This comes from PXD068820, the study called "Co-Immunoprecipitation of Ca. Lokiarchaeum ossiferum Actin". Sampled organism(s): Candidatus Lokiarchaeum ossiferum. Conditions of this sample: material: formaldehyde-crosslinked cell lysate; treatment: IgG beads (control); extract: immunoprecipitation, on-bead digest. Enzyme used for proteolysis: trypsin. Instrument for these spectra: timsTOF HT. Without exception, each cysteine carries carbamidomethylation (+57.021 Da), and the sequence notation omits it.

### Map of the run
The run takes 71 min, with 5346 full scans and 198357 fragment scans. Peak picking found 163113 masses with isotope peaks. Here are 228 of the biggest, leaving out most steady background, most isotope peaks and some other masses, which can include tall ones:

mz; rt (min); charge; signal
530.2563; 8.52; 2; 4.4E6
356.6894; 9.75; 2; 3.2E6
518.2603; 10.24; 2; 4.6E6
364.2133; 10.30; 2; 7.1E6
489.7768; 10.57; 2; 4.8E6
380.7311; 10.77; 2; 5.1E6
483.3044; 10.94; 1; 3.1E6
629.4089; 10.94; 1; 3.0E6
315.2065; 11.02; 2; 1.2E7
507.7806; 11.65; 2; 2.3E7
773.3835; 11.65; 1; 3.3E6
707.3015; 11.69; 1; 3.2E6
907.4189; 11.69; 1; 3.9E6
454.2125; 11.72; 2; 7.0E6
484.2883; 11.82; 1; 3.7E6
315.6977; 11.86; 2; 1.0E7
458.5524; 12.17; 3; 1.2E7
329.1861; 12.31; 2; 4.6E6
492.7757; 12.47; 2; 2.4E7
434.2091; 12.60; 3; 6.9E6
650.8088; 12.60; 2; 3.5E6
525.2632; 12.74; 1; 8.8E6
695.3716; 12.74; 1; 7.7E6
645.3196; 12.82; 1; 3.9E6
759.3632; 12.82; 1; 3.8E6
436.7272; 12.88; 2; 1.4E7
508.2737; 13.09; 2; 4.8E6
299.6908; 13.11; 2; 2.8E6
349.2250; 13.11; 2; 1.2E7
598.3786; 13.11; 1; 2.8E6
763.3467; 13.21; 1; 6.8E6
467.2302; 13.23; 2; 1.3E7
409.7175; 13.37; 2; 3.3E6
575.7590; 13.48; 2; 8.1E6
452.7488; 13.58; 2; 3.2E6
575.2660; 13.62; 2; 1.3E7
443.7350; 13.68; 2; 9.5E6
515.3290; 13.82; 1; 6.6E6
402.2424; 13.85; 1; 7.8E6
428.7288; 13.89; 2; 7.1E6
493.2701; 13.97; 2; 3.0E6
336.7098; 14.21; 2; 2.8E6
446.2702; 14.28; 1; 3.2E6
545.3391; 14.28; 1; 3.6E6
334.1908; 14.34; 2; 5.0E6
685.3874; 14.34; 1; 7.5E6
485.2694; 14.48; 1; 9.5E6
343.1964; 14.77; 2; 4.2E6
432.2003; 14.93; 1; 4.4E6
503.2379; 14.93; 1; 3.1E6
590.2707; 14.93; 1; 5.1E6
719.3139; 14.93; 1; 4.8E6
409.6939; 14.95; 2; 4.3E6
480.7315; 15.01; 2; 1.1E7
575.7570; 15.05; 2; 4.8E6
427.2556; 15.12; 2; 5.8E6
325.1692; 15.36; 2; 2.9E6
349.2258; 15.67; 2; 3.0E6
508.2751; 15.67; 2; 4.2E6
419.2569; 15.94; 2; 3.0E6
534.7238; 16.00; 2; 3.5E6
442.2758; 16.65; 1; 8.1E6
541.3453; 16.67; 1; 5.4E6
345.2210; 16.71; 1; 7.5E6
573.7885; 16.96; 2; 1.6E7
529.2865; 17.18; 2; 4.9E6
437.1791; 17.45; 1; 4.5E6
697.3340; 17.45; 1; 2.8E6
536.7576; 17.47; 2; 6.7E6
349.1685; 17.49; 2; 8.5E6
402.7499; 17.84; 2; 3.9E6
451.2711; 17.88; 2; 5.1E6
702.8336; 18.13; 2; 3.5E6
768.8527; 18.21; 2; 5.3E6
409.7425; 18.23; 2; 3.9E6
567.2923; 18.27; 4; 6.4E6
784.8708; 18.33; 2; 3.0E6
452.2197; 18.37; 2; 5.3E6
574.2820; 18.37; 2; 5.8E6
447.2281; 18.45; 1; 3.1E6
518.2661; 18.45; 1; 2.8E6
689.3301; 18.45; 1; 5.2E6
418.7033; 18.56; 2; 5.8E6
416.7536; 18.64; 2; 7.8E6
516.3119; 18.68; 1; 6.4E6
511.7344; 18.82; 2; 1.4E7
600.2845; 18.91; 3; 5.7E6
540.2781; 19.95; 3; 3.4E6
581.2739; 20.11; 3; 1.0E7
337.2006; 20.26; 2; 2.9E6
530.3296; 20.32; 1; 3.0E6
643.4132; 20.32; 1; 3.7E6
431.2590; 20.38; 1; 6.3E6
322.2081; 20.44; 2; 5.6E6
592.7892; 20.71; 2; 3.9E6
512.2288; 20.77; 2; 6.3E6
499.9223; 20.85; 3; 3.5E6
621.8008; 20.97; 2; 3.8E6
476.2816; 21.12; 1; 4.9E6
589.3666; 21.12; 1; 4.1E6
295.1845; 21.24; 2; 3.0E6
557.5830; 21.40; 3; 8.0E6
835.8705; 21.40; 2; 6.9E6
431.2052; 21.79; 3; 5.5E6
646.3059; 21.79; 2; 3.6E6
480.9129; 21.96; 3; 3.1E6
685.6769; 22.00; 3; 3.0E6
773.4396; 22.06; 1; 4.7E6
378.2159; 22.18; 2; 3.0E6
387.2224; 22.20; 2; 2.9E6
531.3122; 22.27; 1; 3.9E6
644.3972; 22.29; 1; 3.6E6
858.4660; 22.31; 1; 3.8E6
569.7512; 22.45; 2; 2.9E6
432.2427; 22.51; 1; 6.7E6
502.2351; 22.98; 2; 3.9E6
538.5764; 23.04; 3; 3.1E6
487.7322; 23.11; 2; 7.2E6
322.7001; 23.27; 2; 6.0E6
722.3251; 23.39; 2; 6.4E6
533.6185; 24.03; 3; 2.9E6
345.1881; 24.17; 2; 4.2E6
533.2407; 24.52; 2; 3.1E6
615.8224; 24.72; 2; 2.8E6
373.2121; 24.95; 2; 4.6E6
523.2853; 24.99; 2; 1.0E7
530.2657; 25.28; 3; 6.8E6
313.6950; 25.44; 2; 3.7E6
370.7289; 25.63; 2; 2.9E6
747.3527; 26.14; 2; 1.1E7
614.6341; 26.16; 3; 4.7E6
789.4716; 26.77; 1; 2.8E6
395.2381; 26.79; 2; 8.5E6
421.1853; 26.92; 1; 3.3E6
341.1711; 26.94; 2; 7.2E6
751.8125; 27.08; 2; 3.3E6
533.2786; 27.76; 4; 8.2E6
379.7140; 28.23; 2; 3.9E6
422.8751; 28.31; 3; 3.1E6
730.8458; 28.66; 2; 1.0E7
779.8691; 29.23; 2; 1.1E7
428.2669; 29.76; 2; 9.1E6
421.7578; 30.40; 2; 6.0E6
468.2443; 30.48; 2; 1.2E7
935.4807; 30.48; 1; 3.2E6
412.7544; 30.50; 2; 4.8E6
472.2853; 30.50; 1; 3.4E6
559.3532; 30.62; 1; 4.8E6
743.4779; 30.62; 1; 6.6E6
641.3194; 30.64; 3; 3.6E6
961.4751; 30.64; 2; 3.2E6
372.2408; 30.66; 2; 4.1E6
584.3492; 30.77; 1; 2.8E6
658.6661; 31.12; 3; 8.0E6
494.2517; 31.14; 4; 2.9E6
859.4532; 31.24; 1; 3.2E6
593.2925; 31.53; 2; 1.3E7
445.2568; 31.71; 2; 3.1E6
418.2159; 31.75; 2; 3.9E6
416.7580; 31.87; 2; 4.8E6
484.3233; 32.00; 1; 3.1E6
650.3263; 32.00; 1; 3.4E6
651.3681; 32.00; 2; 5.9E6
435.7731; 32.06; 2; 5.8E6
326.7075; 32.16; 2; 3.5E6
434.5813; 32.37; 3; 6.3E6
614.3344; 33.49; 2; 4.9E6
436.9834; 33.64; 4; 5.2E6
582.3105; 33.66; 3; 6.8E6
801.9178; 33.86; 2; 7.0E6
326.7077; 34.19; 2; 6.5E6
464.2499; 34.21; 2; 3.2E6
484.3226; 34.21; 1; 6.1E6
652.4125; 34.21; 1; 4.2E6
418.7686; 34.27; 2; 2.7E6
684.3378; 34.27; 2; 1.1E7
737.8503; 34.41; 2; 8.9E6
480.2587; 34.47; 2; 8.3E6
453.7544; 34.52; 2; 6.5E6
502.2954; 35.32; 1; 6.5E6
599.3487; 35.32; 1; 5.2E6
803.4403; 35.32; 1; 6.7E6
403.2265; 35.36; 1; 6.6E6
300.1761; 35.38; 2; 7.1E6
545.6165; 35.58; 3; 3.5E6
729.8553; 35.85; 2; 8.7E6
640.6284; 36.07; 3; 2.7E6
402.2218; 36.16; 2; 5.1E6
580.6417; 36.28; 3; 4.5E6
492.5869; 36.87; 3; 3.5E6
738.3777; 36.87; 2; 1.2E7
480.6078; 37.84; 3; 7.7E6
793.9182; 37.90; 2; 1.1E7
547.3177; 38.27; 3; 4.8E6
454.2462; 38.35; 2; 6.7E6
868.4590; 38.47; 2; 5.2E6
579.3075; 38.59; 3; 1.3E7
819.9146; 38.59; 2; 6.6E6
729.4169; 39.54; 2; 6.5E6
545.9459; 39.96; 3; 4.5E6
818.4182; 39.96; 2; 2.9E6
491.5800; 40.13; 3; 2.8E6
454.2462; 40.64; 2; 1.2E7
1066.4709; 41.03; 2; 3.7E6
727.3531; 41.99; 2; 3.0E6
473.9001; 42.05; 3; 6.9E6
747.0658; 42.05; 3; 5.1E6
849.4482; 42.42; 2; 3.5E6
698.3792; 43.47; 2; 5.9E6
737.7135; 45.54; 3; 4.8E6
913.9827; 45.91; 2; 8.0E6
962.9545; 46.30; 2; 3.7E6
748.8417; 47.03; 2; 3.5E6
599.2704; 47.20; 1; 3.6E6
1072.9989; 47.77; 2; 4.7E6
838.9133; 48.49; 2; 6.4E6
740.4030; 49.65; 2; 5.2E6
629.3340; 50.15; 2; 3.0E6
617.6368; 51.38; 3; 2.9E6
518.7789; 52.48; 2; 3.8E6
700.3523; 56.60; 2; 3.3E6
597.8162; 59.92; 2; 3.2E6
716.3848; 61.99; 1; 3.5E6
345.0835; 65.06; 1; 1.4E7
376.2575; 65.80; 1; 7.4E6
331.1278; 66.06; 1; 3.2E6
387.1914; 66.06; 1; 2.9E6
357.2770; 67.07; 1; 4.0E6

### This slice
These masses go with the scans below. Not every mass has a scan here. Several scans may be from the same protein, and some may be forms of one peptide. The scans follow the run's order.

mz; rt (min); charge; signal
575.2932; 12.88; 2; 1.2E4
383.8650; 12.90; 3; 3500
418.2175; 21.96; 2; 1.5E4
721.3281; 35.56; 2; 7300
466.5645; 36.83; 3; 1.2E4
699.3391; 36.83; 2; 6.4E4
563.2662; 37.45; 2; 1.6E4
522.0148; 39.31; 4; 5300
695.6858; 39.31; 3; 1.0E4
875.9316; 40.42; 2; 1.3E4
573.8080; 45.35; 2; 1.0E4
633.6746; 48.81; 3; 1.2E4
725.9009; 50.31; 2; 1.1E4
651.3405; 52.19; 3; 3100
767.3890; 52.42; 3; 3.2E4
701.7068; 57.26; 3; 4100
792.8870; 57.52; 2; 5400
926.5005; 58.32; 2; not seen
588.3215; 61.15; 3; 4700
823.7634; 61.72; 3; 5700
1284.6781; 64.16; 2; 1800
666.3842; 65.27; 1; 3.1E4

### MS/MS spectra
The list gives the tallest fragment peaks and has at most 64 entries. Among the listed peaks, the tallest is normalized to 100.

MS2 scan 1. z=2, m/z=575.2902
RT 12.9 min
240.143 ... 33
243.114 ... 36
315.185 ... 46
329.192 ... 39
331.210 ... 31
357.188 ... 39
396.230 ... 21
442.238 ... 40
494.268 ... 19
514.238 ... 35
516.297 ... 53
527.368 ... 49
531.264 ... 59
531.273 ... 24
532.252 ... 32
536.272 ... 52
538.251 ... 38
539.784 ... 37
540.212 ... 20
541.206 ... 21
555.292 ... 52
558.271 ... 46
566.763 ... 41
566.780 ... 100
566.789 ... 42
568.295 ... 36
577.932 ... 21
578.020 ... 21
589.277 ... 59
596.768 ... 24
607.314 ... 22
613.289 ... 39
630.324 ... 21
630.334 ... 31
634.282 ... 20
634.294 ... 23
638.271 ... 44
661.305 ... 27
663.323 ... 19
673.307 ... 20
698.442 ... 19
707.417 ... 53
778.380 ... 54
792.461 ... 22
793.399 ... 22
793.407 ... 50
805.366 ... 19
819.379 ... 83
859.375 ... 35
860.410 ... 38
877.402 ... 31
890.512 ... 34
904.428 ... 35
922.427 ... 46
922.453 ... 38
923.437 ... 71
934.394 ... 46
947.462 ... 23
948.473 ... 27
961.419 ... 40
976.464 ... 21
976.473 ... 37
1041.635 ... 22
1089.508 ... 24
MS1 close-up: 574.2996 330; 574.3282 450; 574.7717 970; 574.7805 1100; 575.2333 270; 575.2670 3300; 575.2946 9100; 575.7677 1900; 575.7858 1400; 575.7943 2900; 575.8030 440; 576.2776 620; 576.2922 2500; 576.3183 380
Best candidate: AREYNGQGVR (confidence 0.99)
Fragment ions:
329.192  a3
331.210  y3
357.188  b3
442.238  y4-17
516.297  y5
531.264  y9-17^2
566.780  precursor-17^2
630.334  y6
634.294  b5
673.307  b6-18
793.399  y7
819.379  b7
859.375  b8-17
904.428  y8-18
922.427  y8

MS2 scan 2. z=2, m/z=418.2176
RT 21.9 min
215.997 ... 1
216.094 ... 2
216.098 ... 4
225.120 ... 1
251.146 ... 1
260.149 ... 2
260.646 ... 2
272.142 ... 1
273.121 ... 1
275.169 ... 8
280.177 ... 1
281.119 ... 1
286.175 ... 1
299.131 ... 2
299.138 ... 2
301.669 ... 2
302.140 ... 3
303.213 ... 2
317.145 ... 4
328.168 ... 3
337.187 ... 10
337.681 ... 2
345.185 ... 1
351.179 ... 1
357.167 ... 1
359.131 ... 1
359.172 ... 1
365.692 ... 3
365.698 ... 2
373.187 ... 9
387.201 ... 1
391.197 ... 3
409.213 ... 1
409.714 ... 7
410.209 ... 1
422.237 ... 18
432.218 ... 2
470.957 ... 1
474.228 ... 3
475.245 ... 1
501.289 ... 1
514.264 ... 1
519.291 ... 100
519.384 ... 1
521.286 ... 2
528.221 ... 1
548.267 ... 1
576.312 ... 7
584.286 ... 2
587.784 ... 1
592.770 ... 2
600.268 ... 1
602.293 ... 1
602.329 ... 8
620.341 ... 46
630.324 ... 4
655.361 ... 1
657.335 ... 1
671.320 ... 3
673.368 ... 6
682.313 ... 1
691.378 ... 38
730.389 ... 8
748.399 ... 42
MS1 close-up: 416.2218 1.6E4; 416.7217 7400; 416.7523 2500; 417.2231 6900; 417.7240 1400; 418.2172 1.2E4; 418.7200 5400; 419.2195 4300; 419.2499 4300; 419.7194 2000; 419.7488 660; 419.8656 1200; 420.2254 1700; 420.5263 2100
Best candidate: SGATPFGAK (confidence 0.99)
Fragment ions:
216.098  b3
260.149  y5^2
275.169  y3
299.138  b4-18
301.669  y6-18^2
317.145  b4
337.187  y7-18^2
337.681  y7-17^2
365.698  y8-18^2
373.187  int(PFGA)
409.213  precursor-18^2
422.237  y4
519.291  y5
602.329  y6-18
620.341  y6
671.320  b8-18
673.368  y7-18
691.378  y7
730.389  y8-18
748.399  y8

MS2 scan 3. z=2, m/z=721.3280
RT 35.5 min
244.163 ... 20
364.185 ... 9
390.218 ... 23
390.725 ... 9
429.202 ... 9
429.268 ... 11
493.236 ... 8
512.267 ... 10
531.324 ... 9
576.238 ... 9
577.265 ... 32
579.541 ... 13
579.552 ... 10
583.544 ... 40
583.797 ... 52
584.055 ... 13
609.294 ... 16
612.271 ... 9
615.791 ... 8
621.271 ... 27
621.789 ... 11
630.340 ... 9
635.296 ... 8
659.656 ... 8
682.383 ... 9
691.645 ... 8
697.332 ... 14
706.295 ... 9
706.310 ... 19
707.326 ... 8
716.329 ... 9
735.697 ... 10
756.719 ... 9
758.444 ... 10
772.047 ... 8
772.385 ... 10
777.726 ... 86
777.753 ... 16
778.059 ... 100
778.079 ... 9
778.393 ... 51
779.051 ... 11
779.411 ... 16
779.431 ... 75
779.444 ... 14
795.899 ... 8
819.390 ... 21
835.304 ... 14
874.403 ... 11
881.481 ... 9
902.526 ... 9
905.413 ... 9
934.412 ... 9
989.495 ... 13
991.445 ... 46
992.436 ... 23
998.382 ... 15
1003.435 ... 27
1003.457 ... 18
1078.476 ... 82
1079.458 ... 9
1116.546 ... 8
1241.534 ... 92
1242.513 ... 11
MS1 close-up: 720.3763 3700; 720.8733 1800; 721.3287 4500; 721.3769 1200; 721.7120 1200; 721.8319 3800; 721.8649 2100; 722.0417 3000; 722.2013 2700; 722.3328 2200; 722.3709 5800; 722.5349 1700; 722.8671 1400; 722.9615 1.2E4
Best candidate: TVYSGDLESMDPK (confidence 0.99)
Fragment ions:
244.163  y2
364.185  b3
577.265  y5
612.271  y11-18^2
621.271  y11^2
706.310  y6
819.390  y7
934.412  y8
991.445  y9
1078.476  y10
1241.534  y11

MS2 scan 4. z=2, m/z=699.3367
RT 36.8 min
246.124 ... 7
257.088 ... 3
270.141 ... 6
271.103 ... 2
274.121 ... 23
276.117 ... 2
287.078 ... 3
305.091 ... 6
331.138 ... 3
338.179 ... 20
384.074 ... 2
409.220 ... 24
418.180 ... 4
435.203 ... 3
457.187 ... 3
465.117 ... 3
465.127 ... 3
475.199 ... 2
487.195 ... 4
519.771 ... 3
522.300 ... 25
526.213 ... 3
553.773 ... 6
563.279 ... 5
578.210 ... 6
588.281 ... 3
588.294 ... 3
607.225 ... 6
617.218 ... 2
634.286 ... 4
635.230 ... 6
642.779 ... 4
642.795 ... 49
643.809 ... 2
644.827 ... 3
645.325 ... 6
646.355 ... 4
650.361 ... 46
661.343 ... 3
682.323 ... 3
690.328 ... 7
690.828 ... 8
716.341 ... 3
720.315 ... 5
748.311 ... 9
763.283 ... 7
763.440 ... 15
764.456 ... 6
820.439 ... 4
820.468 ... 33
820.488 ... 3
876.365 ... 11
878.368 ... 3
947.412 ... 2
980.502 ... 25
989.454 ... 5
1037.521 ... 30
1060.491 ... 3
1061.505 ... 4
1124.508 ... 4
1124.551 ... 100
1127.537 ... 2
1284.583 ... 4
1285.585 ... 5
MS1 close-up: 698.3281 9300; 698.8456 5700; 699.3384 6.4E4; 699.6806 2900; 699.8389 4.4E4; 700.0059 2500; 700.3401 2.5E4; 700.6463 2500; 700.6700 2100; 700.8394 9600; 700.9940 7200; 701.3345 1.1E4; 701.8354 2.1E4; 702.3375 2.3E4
Best candidate: LCSGCGIQLAYR (confidence 0.99)
Fragment ions:
246.124  a2
274.121  b2
305.091  int(CSG)
338.179  y2
409.220  y3
418.180  b4
522.300  y4
553.773  y10-18^2
578.210  b5
617.218  b6-18
634.286  y11-17^2
635.230  b6
642.795  y11^2
650.361  y5
690.328  precursor-18^2
690.828  precursor-17^2
720.315  a7
748.311  b7
763.440  y6
820.468  y7
876.365  b8
980.502  y8
989.454  b9
1037.521  y9
1060.491  b10
1124.551  y10
1284.583  y11
1285.585  y11 M+1

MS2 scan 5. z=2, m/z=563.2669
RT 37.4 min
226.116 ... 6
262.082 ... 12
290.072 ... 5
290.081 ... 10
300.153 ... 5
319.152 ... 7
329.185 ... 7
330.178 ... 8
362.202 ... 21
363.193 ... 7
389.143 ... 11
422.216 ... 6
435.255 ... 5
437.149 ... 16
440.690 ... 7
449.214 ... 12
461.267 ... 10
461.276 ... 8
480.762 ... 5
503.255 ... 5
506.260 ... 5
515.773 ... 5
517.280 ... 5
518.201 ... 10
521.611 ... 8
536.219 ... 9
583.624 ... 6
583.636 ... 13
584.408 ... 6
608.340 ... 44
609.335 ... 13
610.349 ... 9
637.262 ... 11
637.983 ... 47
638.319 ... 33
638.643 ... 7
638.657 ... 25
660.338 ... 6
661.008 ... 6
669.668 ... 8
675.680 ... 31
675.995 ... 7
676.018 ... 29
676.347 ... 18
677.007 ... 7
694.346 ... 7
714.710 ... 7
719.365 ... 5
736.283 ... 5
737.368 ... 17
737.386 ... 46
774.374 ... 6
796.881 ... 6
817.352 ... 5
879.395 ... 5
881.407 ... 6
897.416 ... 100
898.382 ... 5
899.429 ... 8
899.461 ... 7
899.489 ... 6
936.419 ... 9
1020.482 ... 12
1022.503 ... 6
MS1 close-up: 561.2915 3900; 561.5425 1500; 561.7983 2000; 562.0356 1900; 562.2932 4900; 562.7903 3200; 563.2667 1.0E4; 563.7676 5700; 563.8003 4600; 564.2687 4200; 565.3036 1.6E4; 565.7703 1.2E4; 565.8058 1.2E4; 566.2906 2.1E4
Best candidate: DLCEFVTNK (confidence 0.99)
Fragment ions:
362.202  y3
389.143  b3
437.149  int(CEF)
440.690  y7-17^2
449.214  y7^2
461.276  y4
518.201  b4
536.219  int(CEFV)
608.340  y5
719.365  y6-18
737.386  y6
879.395  y7-18
897.416  y7

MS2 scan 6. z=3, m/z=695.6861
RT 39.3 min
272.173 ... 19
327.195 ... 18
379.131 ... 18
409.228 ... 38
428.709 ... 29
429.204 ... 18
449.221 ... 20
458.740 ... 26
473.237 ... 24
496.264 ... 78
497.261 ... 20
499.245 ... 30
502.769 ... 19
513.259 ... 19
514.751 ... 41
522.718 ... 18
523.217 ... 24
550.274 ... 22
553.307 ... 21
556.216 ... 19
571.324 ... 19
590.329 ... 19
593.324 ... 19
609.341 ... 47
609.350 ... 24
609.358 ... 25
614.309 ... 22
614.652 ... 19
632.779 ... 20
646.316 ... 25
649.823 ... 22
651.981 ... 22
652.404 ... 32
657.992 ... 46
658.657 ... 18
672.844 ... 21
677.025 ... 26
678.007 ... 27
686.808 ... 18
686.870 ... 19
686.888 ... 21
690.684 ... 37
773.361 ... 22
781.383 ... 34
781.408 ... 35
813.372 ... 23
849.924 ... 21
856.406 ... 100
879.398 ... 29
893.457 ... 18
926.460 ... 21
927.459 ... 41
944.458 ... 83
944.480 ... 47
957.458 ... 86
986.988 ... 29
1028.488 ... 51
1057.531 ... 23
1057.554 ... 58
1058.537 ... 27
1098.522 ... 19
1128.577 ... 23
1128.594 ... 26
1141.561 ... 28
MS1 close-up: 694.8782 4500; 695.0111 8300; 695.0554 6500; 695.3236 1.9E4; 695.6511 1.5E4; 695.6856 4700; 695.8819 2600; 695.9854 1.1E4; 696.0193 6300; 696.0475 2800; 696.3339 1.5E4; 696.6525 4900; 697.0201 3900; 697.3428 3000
Best candidate: IMAAHGLSYIATCSISHPR (confidence 0.99)
Fragment ions:
272.173  y2
409.228  y3
428.709  y7^2
496.264  y4
514.751  y9^2
609.350  y5
614.309  y17^3
657.992  y18^3
781.383  y14^2
781.408  b8
849.924  y15^2
856.406  y7
926.460  b9-18
944.458  b9
957.458  y8
1028.488  y9
1057.554  b10
1128.594  b11
1141.561  y10

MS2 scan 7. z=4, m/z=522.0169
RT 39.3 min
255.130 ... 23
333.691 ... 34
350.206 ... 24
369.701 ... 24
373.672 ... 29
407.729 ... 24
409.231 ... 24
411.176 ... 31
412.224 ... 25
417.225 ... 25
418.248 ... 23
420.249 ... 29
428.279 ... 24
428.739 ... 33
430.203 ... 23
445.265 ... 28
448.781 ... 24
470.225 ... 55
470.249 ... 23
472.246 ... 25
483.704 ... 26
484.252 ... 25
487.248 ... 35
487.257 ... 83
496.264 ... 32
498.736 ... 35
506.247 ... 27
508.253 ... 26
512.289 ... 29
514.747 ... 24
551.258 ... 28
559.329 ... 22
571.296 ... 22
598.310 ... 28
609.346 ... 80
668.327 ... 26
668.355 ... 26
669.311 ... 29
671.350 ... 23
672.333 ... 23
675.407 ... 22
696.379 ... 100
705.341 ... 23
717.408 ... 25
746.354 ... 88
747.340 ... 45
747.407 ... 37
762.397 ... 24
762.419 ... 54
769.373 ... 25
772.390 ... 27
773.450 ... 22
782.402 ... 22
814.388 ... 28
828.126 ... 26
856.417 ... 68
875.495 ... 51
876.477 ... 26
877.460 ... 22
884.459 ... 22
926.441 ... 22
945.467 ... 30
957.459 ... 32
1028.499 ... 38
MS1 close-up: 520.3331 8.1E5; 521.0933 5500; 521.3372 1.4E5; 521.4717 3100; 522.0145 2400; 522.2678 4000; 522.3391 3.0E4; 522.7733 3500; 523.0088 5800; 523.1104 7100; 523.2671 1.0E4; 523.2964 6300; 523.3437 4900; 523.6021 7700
Same neutral mass as scan 6, in a different charge state and at about the same time. The peaks in common include that scan's y3, y4, y5, y7, y8, y9 and y9^2.
Best candidate: IMAAHGLSYIATCSISHPR (confidence 0.90)
Fragment ions:
409.231  y3
470.225  y8-18^2
496.264  y4
506.247  b5-18
514.747  y9^2
571.296  y10^2
609.346  y5
696.379  y6
772.390  y14-18^2
856.417  y7
926.441  b9-18
957.459  y8
1028.499  y9

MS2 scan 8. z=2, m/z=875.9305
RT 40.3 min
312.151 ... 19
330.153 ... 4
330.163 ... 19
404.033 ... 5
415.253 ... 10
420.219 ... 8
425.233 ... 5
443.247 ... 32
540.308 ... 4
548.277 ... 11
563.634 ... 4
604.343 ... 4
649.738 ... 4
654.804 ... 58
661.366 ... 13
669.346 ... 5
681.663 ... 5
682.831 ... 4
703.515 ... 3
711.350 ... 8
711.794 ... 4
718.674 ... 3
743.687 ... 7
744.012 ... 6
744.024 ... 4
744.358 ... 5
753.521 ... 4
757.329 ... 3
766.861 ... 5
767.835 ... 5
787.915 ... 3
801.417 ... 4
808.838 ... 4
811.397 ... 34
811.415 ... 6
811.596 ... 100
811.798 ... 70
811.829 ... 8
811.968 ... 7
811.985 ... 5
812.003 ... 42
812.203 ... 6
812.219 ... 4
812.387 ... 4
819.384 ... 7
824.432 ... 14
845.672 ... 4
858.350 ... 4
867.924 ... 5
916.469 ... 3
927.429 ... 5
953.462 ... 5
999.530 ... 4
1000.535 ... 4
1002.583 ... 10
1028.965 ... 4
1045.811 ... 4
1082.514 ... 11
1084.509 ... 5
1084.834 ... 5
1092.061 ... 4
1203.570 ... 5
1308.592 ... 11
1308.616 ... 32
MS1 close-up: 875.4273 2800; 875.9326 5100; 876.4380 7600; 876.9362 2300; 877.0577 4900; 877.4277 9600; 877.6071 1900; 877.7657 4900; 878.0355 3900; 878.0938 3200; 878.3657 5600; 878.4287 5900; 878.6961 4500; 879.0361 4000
Best candidate: ISELPEEEYIQSGTR (confidence 0.99)
Fragment ions:
312.151  b3-18
330.163  b3
415.253  a4
420.219  y4
425.233  b4-18
443.247  b4
540.308  b5
548.277  y5
654.804  y11^2
661.366  y6
669.346  b6
711.350  y12^2
766.861  y13-18^2
819.384  y14^2
824.432  y7
927.429  b8
953.462  y8
1082.514  y9
1203.570  b10
1308.616  y11

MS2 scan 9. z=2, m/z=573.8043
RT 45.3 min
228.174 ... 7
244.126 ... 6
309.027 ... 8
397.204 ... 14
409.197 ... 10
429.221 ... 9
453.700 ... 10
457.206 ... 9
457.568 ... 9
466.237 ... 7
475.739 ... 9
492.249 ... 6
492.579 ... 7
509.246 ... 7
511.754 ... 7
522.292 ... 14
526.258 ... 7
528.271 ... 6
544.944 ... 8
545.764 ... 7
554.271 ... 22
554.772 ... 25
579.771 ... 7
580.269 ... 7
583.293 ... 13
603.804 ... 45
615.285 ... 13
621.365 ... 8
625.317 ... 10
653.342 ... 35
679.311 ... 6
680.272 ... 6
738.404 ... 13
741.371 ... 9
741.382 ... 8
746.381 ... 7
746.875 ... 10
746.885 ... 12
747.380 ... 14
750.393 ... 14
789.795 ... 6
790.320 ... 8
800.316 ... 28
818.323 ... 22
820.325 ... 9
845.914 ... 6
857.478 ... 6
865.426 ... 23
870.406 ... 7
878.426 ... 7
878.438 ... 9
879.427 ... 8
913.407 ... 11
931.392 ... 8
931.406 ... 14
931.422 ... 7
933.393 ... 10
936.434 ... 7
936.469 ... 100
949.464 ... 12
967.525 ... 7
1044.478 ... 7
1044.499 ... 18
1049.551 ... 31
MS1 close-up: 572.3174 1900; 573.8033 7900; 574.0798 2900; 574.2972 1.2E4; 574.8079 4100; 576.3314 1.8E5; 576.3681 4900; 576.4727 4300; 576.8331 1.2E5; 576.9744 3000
Best candidate: PLADEVLFDK (confidence 0.99)
Fragment ions:
244.126  y2-18
397.204  b4
522.292  y4
526.258  b5
621.365  y5
625.317  b6
738.404  b7
750.393  y6
865.426  y7
936.469  y8
1049.551  y9

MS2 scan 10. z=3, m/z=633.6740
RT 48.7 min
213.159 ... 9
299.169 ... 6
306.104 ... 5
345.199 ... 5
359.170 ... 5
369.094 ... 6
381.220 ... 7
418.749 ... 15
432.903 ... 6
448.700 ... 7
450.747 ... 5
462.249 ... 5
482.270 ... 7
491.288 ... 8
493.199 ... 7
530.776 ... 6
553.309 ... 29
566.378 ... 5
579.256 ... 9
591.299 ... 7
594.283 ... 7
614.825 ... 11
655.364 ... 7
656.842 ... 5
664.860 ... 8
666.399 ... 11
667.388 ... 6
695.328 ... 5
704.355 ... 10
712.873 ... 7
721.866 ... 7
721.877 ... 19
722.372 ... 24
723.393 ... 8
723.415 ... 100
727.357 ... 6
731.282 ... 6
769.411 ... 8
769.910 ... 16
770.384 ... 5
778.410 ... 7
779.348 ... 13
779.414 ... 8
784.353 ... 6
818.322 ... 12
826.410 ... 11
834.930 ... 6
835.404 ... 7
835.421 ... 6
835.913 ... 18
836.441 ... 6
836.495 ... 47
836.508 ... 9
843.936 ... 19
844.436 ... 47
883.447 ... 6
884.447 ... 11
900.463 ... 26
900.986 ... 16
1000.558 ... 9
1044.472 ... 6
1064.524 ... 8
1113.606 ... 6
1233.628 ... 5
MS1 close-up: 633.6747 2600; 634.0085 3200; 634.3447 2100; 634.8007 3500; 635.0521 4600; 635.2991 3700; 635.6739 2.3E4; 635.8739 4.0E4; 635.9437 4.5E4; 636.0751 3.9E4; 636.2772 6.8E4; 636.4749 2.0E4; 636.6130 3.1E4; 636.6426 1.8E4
Best candidate: VLMLNTNNYLGLATHPK (confidence 0.99)
Fragment ions:
213.159  b2
381.220  y3
418.749  y8^2
482.270  y4
491.288  y9-18^2
553.309  y5
664.860  y12^2
666.399  y6
712.873  y13-18^2
721.877  y13^2
722.372  y13^2 M+1
723.415  y7
769.411  y14-18^2
769.910  y14-17^2
778.410  y14^2
834.930  y15-18^2
835.421  y15-17^2
836.495  y8
843.936  y15^2
883.447  b8-17
900.463  b8
1113.606  y10
1233.628  b11

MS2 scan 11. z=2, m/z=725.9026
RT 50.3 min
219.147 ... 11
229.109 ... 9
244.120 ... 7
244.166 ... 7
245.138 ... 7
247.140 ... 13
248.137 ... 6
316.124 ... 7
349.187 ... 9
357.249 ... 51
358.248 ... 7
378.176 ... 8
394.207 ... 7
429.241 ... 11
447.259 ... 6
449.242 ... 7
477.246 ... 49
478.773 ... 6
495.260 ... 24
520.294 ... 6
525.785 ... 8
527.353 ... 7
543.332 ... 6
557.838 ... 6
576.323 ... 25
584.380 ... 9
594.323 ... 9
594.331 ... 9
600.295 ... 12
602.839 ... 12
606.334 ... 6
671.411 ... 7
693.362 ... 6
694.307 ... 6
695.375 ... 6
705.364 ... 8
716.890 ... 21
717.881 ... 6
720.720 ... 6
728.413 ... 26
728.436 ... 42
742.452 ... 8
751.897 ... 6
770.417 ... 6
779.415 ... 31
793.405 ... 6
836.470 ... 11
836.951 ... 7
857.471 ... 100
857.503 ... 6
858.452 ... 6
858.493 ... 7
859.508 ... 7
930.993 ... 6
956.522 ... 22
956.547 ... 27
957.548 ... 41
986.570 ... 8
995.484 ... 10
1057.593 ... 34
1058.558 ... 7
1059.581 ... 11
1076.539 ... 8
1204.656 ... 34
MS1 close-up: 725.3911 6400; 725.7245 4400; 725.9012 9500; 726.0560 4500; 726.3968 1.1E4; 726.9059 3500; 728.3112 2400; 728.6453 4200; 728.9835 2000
Best candidate: FVFTVEGSGAVPLK (confidence 0.99)
Fragment ions:
219.147  a2
247.140  b2
357.249  y3
394.207  b3
429.241  y9^2
447.259  int(VFTV)
477.246  b4-18
478.773  y10^2
495.260  b4
520.294  y11-18^2
527.353  y5
576.323  b5-18
584.380  y6
594.323  y12-17^2
594.331  b5
602.839  y12^2
671.411  y7
705.364  b6-18
716.890  precursor-18^2
728.436  y8
857.471  y9
956.547  y10
995.484  b10
1057.593  y11
1076.539  b11-18
1204.656  y12

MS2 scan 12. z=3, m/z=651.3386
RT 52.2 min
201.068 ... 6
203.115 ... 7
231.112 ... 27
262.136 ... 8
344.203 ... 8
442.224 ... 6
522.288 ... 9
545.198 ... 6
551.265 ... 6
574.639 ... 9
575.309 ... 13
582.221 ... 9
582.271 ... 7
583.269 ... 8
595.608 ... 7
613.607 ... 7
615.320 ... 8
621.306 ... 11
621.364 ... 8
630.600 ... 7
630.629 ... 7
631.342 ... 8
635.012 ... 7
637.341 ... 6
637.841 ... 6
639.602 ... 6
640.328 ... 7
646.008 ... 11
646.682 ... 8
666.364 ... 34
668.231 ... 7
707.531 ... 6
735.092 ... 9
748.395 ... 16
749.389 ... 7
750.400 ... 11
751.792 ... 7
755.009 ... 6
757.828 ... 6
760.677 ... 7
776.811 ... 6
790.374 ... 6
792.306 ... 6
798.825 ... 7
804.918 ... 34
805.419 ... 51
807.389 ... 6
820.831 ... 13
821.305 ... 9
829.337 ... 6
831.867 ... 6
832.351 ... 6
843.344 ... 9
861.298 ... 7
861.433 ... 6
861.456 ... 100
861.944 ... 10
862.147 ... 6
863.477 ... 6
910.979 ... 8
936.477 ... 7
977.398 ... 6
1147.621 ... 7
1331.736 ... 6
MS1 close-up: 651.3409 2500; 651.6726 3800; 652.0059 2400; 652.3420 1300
Compared with scan 9, this peptide measures about 805.40 Da heavier. The peaks in common include that scan's y4, y5, y6 and y8.
Best candidate: MVLNYGKPLADEVLFDK (confidence 0.99)
Fragment ions:
231.112  b2
262.136  y2
344.203  b3
522.288  y4
574.639  y15^3
621.306  b5
621.364  y5
637.841  y11^2
666.364  y12^2
750.400  y6
804.918  y14^2
805.419  y14^2 M+1
861.456  y15^2
910.979  y16^2
936.477  y8
1331.736  y12

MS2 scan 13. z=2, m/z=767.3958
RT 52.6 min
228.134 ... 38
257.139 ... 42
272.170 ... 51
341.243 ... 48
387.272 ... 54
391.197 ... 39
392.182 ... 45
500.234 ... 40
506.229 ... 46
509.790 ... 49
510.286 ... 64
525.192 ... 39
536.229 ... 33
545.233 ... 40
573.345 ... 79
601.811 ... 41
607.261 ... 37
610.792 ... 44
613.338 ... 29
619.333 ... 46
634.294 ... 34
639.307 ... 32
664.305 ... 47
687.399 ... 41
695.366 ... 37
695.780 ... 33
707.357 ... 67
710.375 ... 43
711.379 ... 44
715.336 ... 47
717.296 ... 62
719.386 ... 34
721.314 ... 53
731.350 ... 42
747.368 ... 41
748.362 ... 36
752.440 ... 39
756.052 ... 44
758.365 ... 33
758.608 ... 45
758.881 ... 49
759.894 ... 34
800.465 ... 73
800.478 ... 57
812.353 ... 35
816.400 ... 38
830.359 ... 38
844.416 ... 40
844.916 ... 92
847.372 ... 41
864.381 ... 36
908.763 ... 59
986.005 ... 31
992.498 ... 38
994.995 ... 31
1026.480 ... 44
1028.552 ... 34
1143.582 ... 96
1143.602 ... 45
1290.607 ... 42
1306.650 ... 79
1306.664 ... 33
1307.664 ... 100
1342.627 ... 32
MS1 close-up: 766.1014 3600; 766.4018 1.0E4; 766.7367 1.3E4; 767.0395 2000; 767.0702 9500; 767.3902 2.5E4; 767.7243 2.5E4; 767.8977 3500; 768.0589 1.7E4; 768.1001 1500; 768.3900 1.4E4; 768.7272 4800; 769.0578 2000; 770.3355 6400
Best candidate: NLYDNNLNWVIR (confidence 0.99)
Fragment ions:
228.134  b2
387.272  y3
391.197  b3
392.182  int(LYD)
506.229  b4
573.345  y4
687.399  y5
710.375  y11^2
717.296  b6-17
758.881  precursor-17^2
800.478  y6
830.359  b7-17
1028.552  y8
1143.582  y9
1306.650  y10
1307.664  y10 M+1
1342.627  b11-17

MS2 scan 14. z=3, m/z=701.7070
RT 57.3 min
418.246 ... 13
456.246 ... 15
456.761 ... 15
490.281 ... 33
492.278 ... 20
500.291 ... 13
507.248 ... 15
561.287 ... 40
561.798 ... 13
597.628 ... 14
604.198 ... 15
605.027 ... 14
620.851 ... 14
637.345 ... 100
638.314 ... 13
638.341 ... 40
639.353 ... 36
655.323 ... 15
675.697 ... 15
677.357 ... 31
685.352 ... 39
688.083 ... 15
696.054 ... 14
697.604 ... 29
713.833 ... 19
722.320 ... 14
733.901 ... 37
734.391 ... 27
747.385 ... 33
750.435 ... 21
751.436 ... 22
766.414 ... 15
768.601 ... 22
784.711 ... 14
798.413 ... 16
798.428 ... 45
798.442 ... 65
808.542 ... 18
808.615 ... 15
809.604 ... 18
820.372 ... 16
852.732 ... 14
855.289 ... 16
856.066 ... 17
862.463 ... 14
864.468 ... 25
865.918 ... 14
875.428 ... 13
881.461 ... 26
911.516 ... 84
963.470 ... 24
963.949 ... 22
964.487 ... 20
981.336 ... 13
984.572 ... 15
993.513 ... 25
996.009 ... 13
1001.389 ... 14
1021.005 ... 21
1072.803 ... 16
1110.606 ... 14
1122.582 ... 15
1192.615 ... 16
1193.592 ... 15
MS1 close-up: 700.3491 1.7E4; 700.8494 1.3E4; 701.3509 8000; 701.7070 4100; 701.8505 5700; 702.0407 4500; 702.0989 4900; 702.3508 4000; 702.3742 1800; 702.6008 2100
Best candidate: KAEVEQILAQENLFFAPR (confidence 0.99)
Fragment ions:
490.281  y4
561.287  y9^2
637.345  y5
677.357  b12^2
685.352  b6
733.901  b13^2
750.435  y6
798.428  b14-18^2
798.442  b7
864.468  y7
911.516  b8
993.513  y8
1110.606  b10
1192.615  y10

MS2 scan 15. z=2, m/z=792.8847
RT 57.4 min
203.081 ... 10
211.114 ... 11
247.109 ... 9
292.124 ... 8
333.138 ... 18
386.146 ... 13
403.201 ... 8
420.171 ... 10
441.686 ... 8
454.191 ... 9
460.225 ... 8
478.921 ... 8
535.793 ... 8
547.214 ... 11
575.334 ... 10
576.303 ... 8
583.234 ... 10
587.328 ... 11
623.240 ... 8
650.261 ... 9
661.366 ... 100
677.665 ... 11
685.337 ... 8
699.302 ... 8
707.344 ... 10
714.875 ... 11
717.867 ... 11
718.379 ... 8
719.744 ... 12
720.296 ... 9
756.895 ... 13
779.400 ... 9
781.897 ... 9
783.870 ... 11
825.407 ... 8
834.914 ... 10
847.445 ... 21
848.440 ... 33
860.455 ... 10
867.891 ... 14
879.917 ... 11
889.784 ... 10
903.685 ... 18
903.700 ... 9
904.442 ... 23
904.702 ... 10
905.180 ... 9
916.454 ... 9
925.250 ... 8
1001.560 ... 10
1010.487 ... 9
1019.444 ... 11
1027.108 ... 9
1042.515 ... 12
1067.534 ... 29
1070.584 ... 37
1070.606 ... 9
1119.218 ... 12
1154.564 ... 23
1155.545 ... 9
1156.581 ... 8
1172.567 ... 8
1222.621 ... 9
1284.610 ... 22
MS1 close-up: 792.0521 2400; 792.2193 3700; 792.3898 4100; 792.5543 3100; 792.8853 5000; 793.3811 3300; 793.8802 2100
Best candidate: MAVESGYWPLFER (confidence 0.90)
Fragment ions:
661.366  y5
720.296  b7-18
783.870  precursor-18^2
847.445  y6
1067.534  y8
1154.564  y9

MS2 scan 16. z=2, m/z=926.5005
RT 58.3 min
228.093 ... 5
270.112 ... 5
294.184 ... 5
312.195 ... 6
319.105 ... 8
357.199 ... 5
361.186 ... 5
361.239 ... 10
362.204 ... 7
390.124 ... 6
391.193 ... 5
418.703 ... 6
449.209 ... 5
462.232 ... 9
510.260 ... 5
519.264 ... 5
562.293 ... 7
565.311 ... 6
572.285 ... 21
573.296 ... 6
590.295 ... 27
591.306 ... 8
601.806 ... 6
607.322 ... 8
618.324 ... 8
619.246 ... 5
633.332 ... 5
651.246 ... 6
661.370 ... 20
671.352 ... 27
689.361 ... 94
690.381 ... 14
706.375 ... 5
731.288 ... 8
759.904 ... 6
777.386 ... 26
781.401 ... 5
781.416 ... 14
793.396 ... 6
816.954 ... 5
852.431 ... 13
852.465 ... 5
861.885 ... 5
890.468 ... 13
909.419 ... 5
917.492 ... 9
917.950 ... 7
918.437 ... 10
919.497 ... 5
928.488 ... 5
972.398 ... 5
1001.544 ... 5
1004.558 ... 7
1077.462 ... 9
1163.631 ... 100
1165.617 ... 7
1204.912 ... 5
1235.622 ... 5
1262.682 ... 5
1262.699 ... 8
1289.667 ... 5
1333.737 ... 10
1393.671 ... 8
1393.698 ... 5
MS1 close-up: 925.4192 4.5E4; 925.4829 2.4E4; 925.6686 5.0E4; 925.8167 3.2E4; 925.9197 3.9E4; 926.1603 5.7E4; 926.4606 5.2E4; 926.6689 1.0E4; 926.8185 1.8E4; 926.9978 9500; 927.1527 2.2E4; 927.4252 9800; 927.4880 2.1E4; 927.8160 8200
Best candidate: YGLGAGAVPTIAGTFDLTK (confidence 0.99)
Fragment ions:
361.239  y3
391.193  b4
462.232  b5
519.264  b6
572.285  b7-18
590.295  b7
661.370  a8
671.352  b8-18
689.361  b8
706.375  y6-18
759.904  y16^2
781.416  y7
852.431  y8
917.492  precursor-18^2
1163.631  y11
1262.699  y12
1333.737  y13

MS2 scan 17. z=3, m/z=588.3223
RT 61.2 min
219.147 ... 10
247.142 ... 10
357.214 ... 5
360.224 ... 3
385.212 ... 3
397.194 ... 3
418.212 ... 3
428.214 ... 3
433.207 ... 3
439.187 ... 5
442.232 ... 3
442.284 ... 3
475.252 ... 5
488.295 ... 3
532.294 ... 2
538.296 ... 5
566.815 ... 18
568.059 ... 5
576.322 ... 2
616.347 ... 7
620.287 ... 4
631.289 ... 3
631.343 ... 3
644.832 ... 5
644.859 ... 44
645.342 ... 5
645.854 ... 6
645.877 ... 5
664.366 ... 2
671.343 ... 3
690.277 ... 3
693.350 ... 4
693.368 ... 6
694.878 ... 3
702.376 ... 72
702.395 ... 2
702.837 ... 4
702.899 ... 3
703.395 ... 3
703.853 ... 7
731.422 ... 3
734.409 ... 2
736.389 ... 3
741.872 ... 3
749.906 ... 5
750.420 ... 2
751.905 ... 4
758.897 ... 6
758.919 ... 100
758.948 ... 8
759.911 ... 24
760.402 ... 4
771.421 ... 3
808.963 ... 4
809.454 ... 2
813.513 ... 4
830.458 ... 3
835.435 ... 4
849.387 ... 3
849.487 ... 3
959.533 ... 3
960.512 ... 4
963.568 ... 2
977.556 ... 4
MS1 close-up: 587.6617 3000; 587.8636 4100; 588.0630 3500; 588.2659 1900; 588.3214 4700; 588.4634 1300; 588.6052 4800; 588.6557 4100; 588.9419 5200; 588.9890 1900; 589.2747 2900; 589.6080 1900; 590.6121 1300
Best candidate: FVLDGVGVELANAFRR (confidence 0.90)
Fragment ions:
219.147  a2
247.142  b2
360.224  b3
428.214  int(ELAN)
475.252  b4
532.294  y4-17
538.296  y9^2
566.815  y10^2
616.347  y11^2
631.343  b6
644.859  y12^2
693.368  y13-18^2
702.376  y13^2
734.409  y6
749.906  y14-18^2
758.919  y14^2
830.458  y7-17

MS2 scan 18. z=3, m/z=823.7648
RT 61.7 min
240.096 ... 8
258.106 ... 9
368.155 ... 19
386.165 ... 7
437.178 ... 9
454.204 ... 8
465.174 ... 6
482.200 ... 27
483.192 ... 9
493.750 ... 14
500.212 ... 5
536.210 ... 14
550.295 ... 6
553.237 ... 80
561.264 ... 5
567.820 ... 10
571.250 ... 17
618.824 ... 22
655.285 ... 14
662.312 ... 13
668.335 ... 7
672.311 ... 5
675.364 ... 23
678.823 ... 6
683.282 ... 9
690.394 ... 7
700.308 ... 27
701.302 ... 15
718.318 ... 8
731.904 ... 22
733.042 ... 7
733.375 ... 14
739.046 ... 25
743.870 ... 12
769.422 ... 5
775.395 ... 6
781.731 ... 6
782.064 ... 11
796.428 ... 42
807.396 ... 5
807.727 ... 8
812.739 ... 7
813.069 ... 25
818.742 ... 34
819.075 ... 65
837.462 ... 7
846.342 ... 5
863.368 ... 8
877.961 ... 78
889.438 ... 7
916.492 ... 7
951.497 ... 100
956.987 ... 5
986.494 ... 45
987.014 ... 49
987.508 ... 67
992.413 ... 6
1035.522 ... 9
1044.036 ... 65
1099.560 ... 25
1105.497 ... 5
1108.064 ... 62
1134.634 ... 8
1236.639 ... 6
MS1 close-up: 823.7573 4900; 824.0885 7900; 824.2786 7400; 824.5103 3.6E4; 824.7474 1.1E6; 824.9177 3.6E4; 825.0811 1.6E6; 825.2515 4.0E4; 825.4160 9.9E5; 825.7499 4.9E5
Best candidate: unknown
Several fragments fit a peptide of similar m/z: EQQNAFYEILHLPNLTEEQR/3 at m/z 824.74, with b3 386.165, b4 500.212, y4 561.264, b5 571.250, y5 662.312, b6 718.318, y6 775.395, y7 889.438, y8 986.494, y10 1236.639

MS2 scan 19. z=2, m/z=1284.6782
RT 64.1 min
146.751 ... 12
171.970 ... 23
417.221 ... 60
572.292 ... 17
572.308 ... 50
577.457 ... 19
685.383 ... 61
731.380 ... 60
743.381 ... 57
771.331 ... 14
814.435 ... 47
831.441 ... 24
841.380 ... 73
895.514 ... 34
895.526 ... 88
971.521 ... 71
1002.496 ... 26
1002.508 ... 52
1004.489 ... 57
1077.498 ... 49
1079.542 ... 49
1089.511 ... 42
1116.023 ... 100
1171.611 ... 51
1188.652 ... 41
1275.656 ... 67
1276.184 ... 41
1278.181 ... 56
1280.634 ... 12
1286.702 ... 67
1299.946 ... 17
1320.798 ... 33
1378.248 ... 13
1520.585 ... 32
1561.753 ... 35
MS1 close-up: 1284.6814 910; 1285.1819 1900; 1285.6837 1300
Best candidate: VQALGFNTGNSCTPIIPLIVGDPGK (confidence 0.90)
Fragment ions:
572.308  y6
685.383  y7
831.441  b8
895.526  y9
1002.496  b10
1089.511  b11
1275.656  precursor-18^2
1276.184  precursor-17^2

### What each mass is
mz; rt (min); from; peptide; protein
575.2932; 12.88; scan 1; AREYNGQGVR; Pyruvate synthase subunit PorB (A0ABY6HR71)
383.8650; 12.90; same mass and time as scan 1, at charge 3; AREYNGQGVR; Pyruvate synthase subunit PorB (A0ABY6HR71)
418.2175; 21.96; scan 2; SGATPFGAK; Pyruvate synthase subunit PorB (A0ABY6HR71)
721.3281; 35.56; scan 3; TVYSGDLESMDPK; rpo3
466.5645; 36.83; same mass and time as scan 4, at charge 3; LCSGCGIQLAYR; Pyruvate synthase subunit PorB (A0ABY6HR71)
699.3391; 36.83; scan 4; LCSGCGIQLAYR; Pyruvate synthase subunit PorB (A0ABY6HR71)
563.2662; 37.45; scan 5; DLCEFVTNK; 2-amino-3-ketobutyrate coenzyme A ligase (A0ABY6HKG1)
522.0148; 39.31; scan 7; IMAAHGLSYIATCSISHPR; Pyruvate synthase subunit PorB (A0ABY6HR71)
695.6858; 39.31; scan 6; IMAAHGLSYIATCSISHPR; Pyruvate synthase subunit PorB (A0ABY6HR71)
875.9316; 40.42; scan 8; ISELPEEEYIQSGTR; Pyruvate synthase subunit PorB (A0ABY6HR71)
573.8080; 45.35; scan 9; PLADEVLFDK; Tetrahedral aminopeptidase (A0ABY6HRL5)
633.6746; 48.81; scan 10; VLMLNTNNYLGLATHPK; 2-amino-3-ketobutyrate coenzyme A ligase (A0ABY6HKG1)
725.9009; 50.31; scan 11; FVFTVEGSGAVPLK; rpo3
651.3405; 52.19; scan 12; MVLNYGKPLADEVLFDK; Tetrahedral aminopeptidase (A0ABY6HRL5)
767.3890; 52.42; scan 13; NLYDNNLNWVIR; 2-amino-3-ketobutyrate coenzyme A ligase (A0ABY6HKG1)
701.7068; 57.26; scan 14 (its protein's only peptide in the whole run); KAEVEQILAQENLFFAPR; Gliding-motility protein MglA (A0ABY6HSR1) (rests on one peptide)
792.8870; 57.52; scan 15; MAVESGYWPLFER; Pyruvate synthase subunit PorB (A0ABY6HR71)
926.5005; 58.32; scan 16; YGLGAGAVPTIAGTFDLTK; 2-amino-3-ketobutyrate coenzyme A ligase (A0ABY6HKG1)
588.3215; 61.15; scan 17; FVLDGVGVELANAFRR; rpo3
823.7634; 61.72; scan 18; unlabelled; -
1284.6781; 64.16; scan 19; VQALGFNTGNSCTPIIPLIVGDPGK; 2-amino-3-ketobutyrate coenzyme A ligase (A0ABY6HKG1)
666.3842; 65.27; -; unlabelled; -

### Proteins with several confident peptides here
- Scans 1, 2, 4, 6, 7, 8 and 15: 6 peptides of Pyruvate synthase subunit PorB (NEF87_002288, A0ABY6HR71). These scans cover residues 5-31, 141-149, 168-186, 195-204 and 229-241 of its 307 residues.
- Scans 3, 11 and 17: 3 peptides of DNA-directed RNA polymerase subunit Rpo3 (rpo3, A0ABY6HYW1). These scans cover residues 50-65, 141-153 and 269-282 of its 318 residues.
- Scans 5, 10, 13, 16 and 19: 5 peptides of 2-amino-3-ketobutyrate coenzyme A ligase (NEF87_000165, A0ABY6HKG1). These scans cover residues 15-26, 43-59, 71-89, 256-264 and 310-334 of its 395 residues.
- Scans 9 and 12: 2 peptides of Tetrahedral aminopeptidase (NEF87_002436, A0ABY6HRL5). These scans cover residues 30-46 of its 377 residues.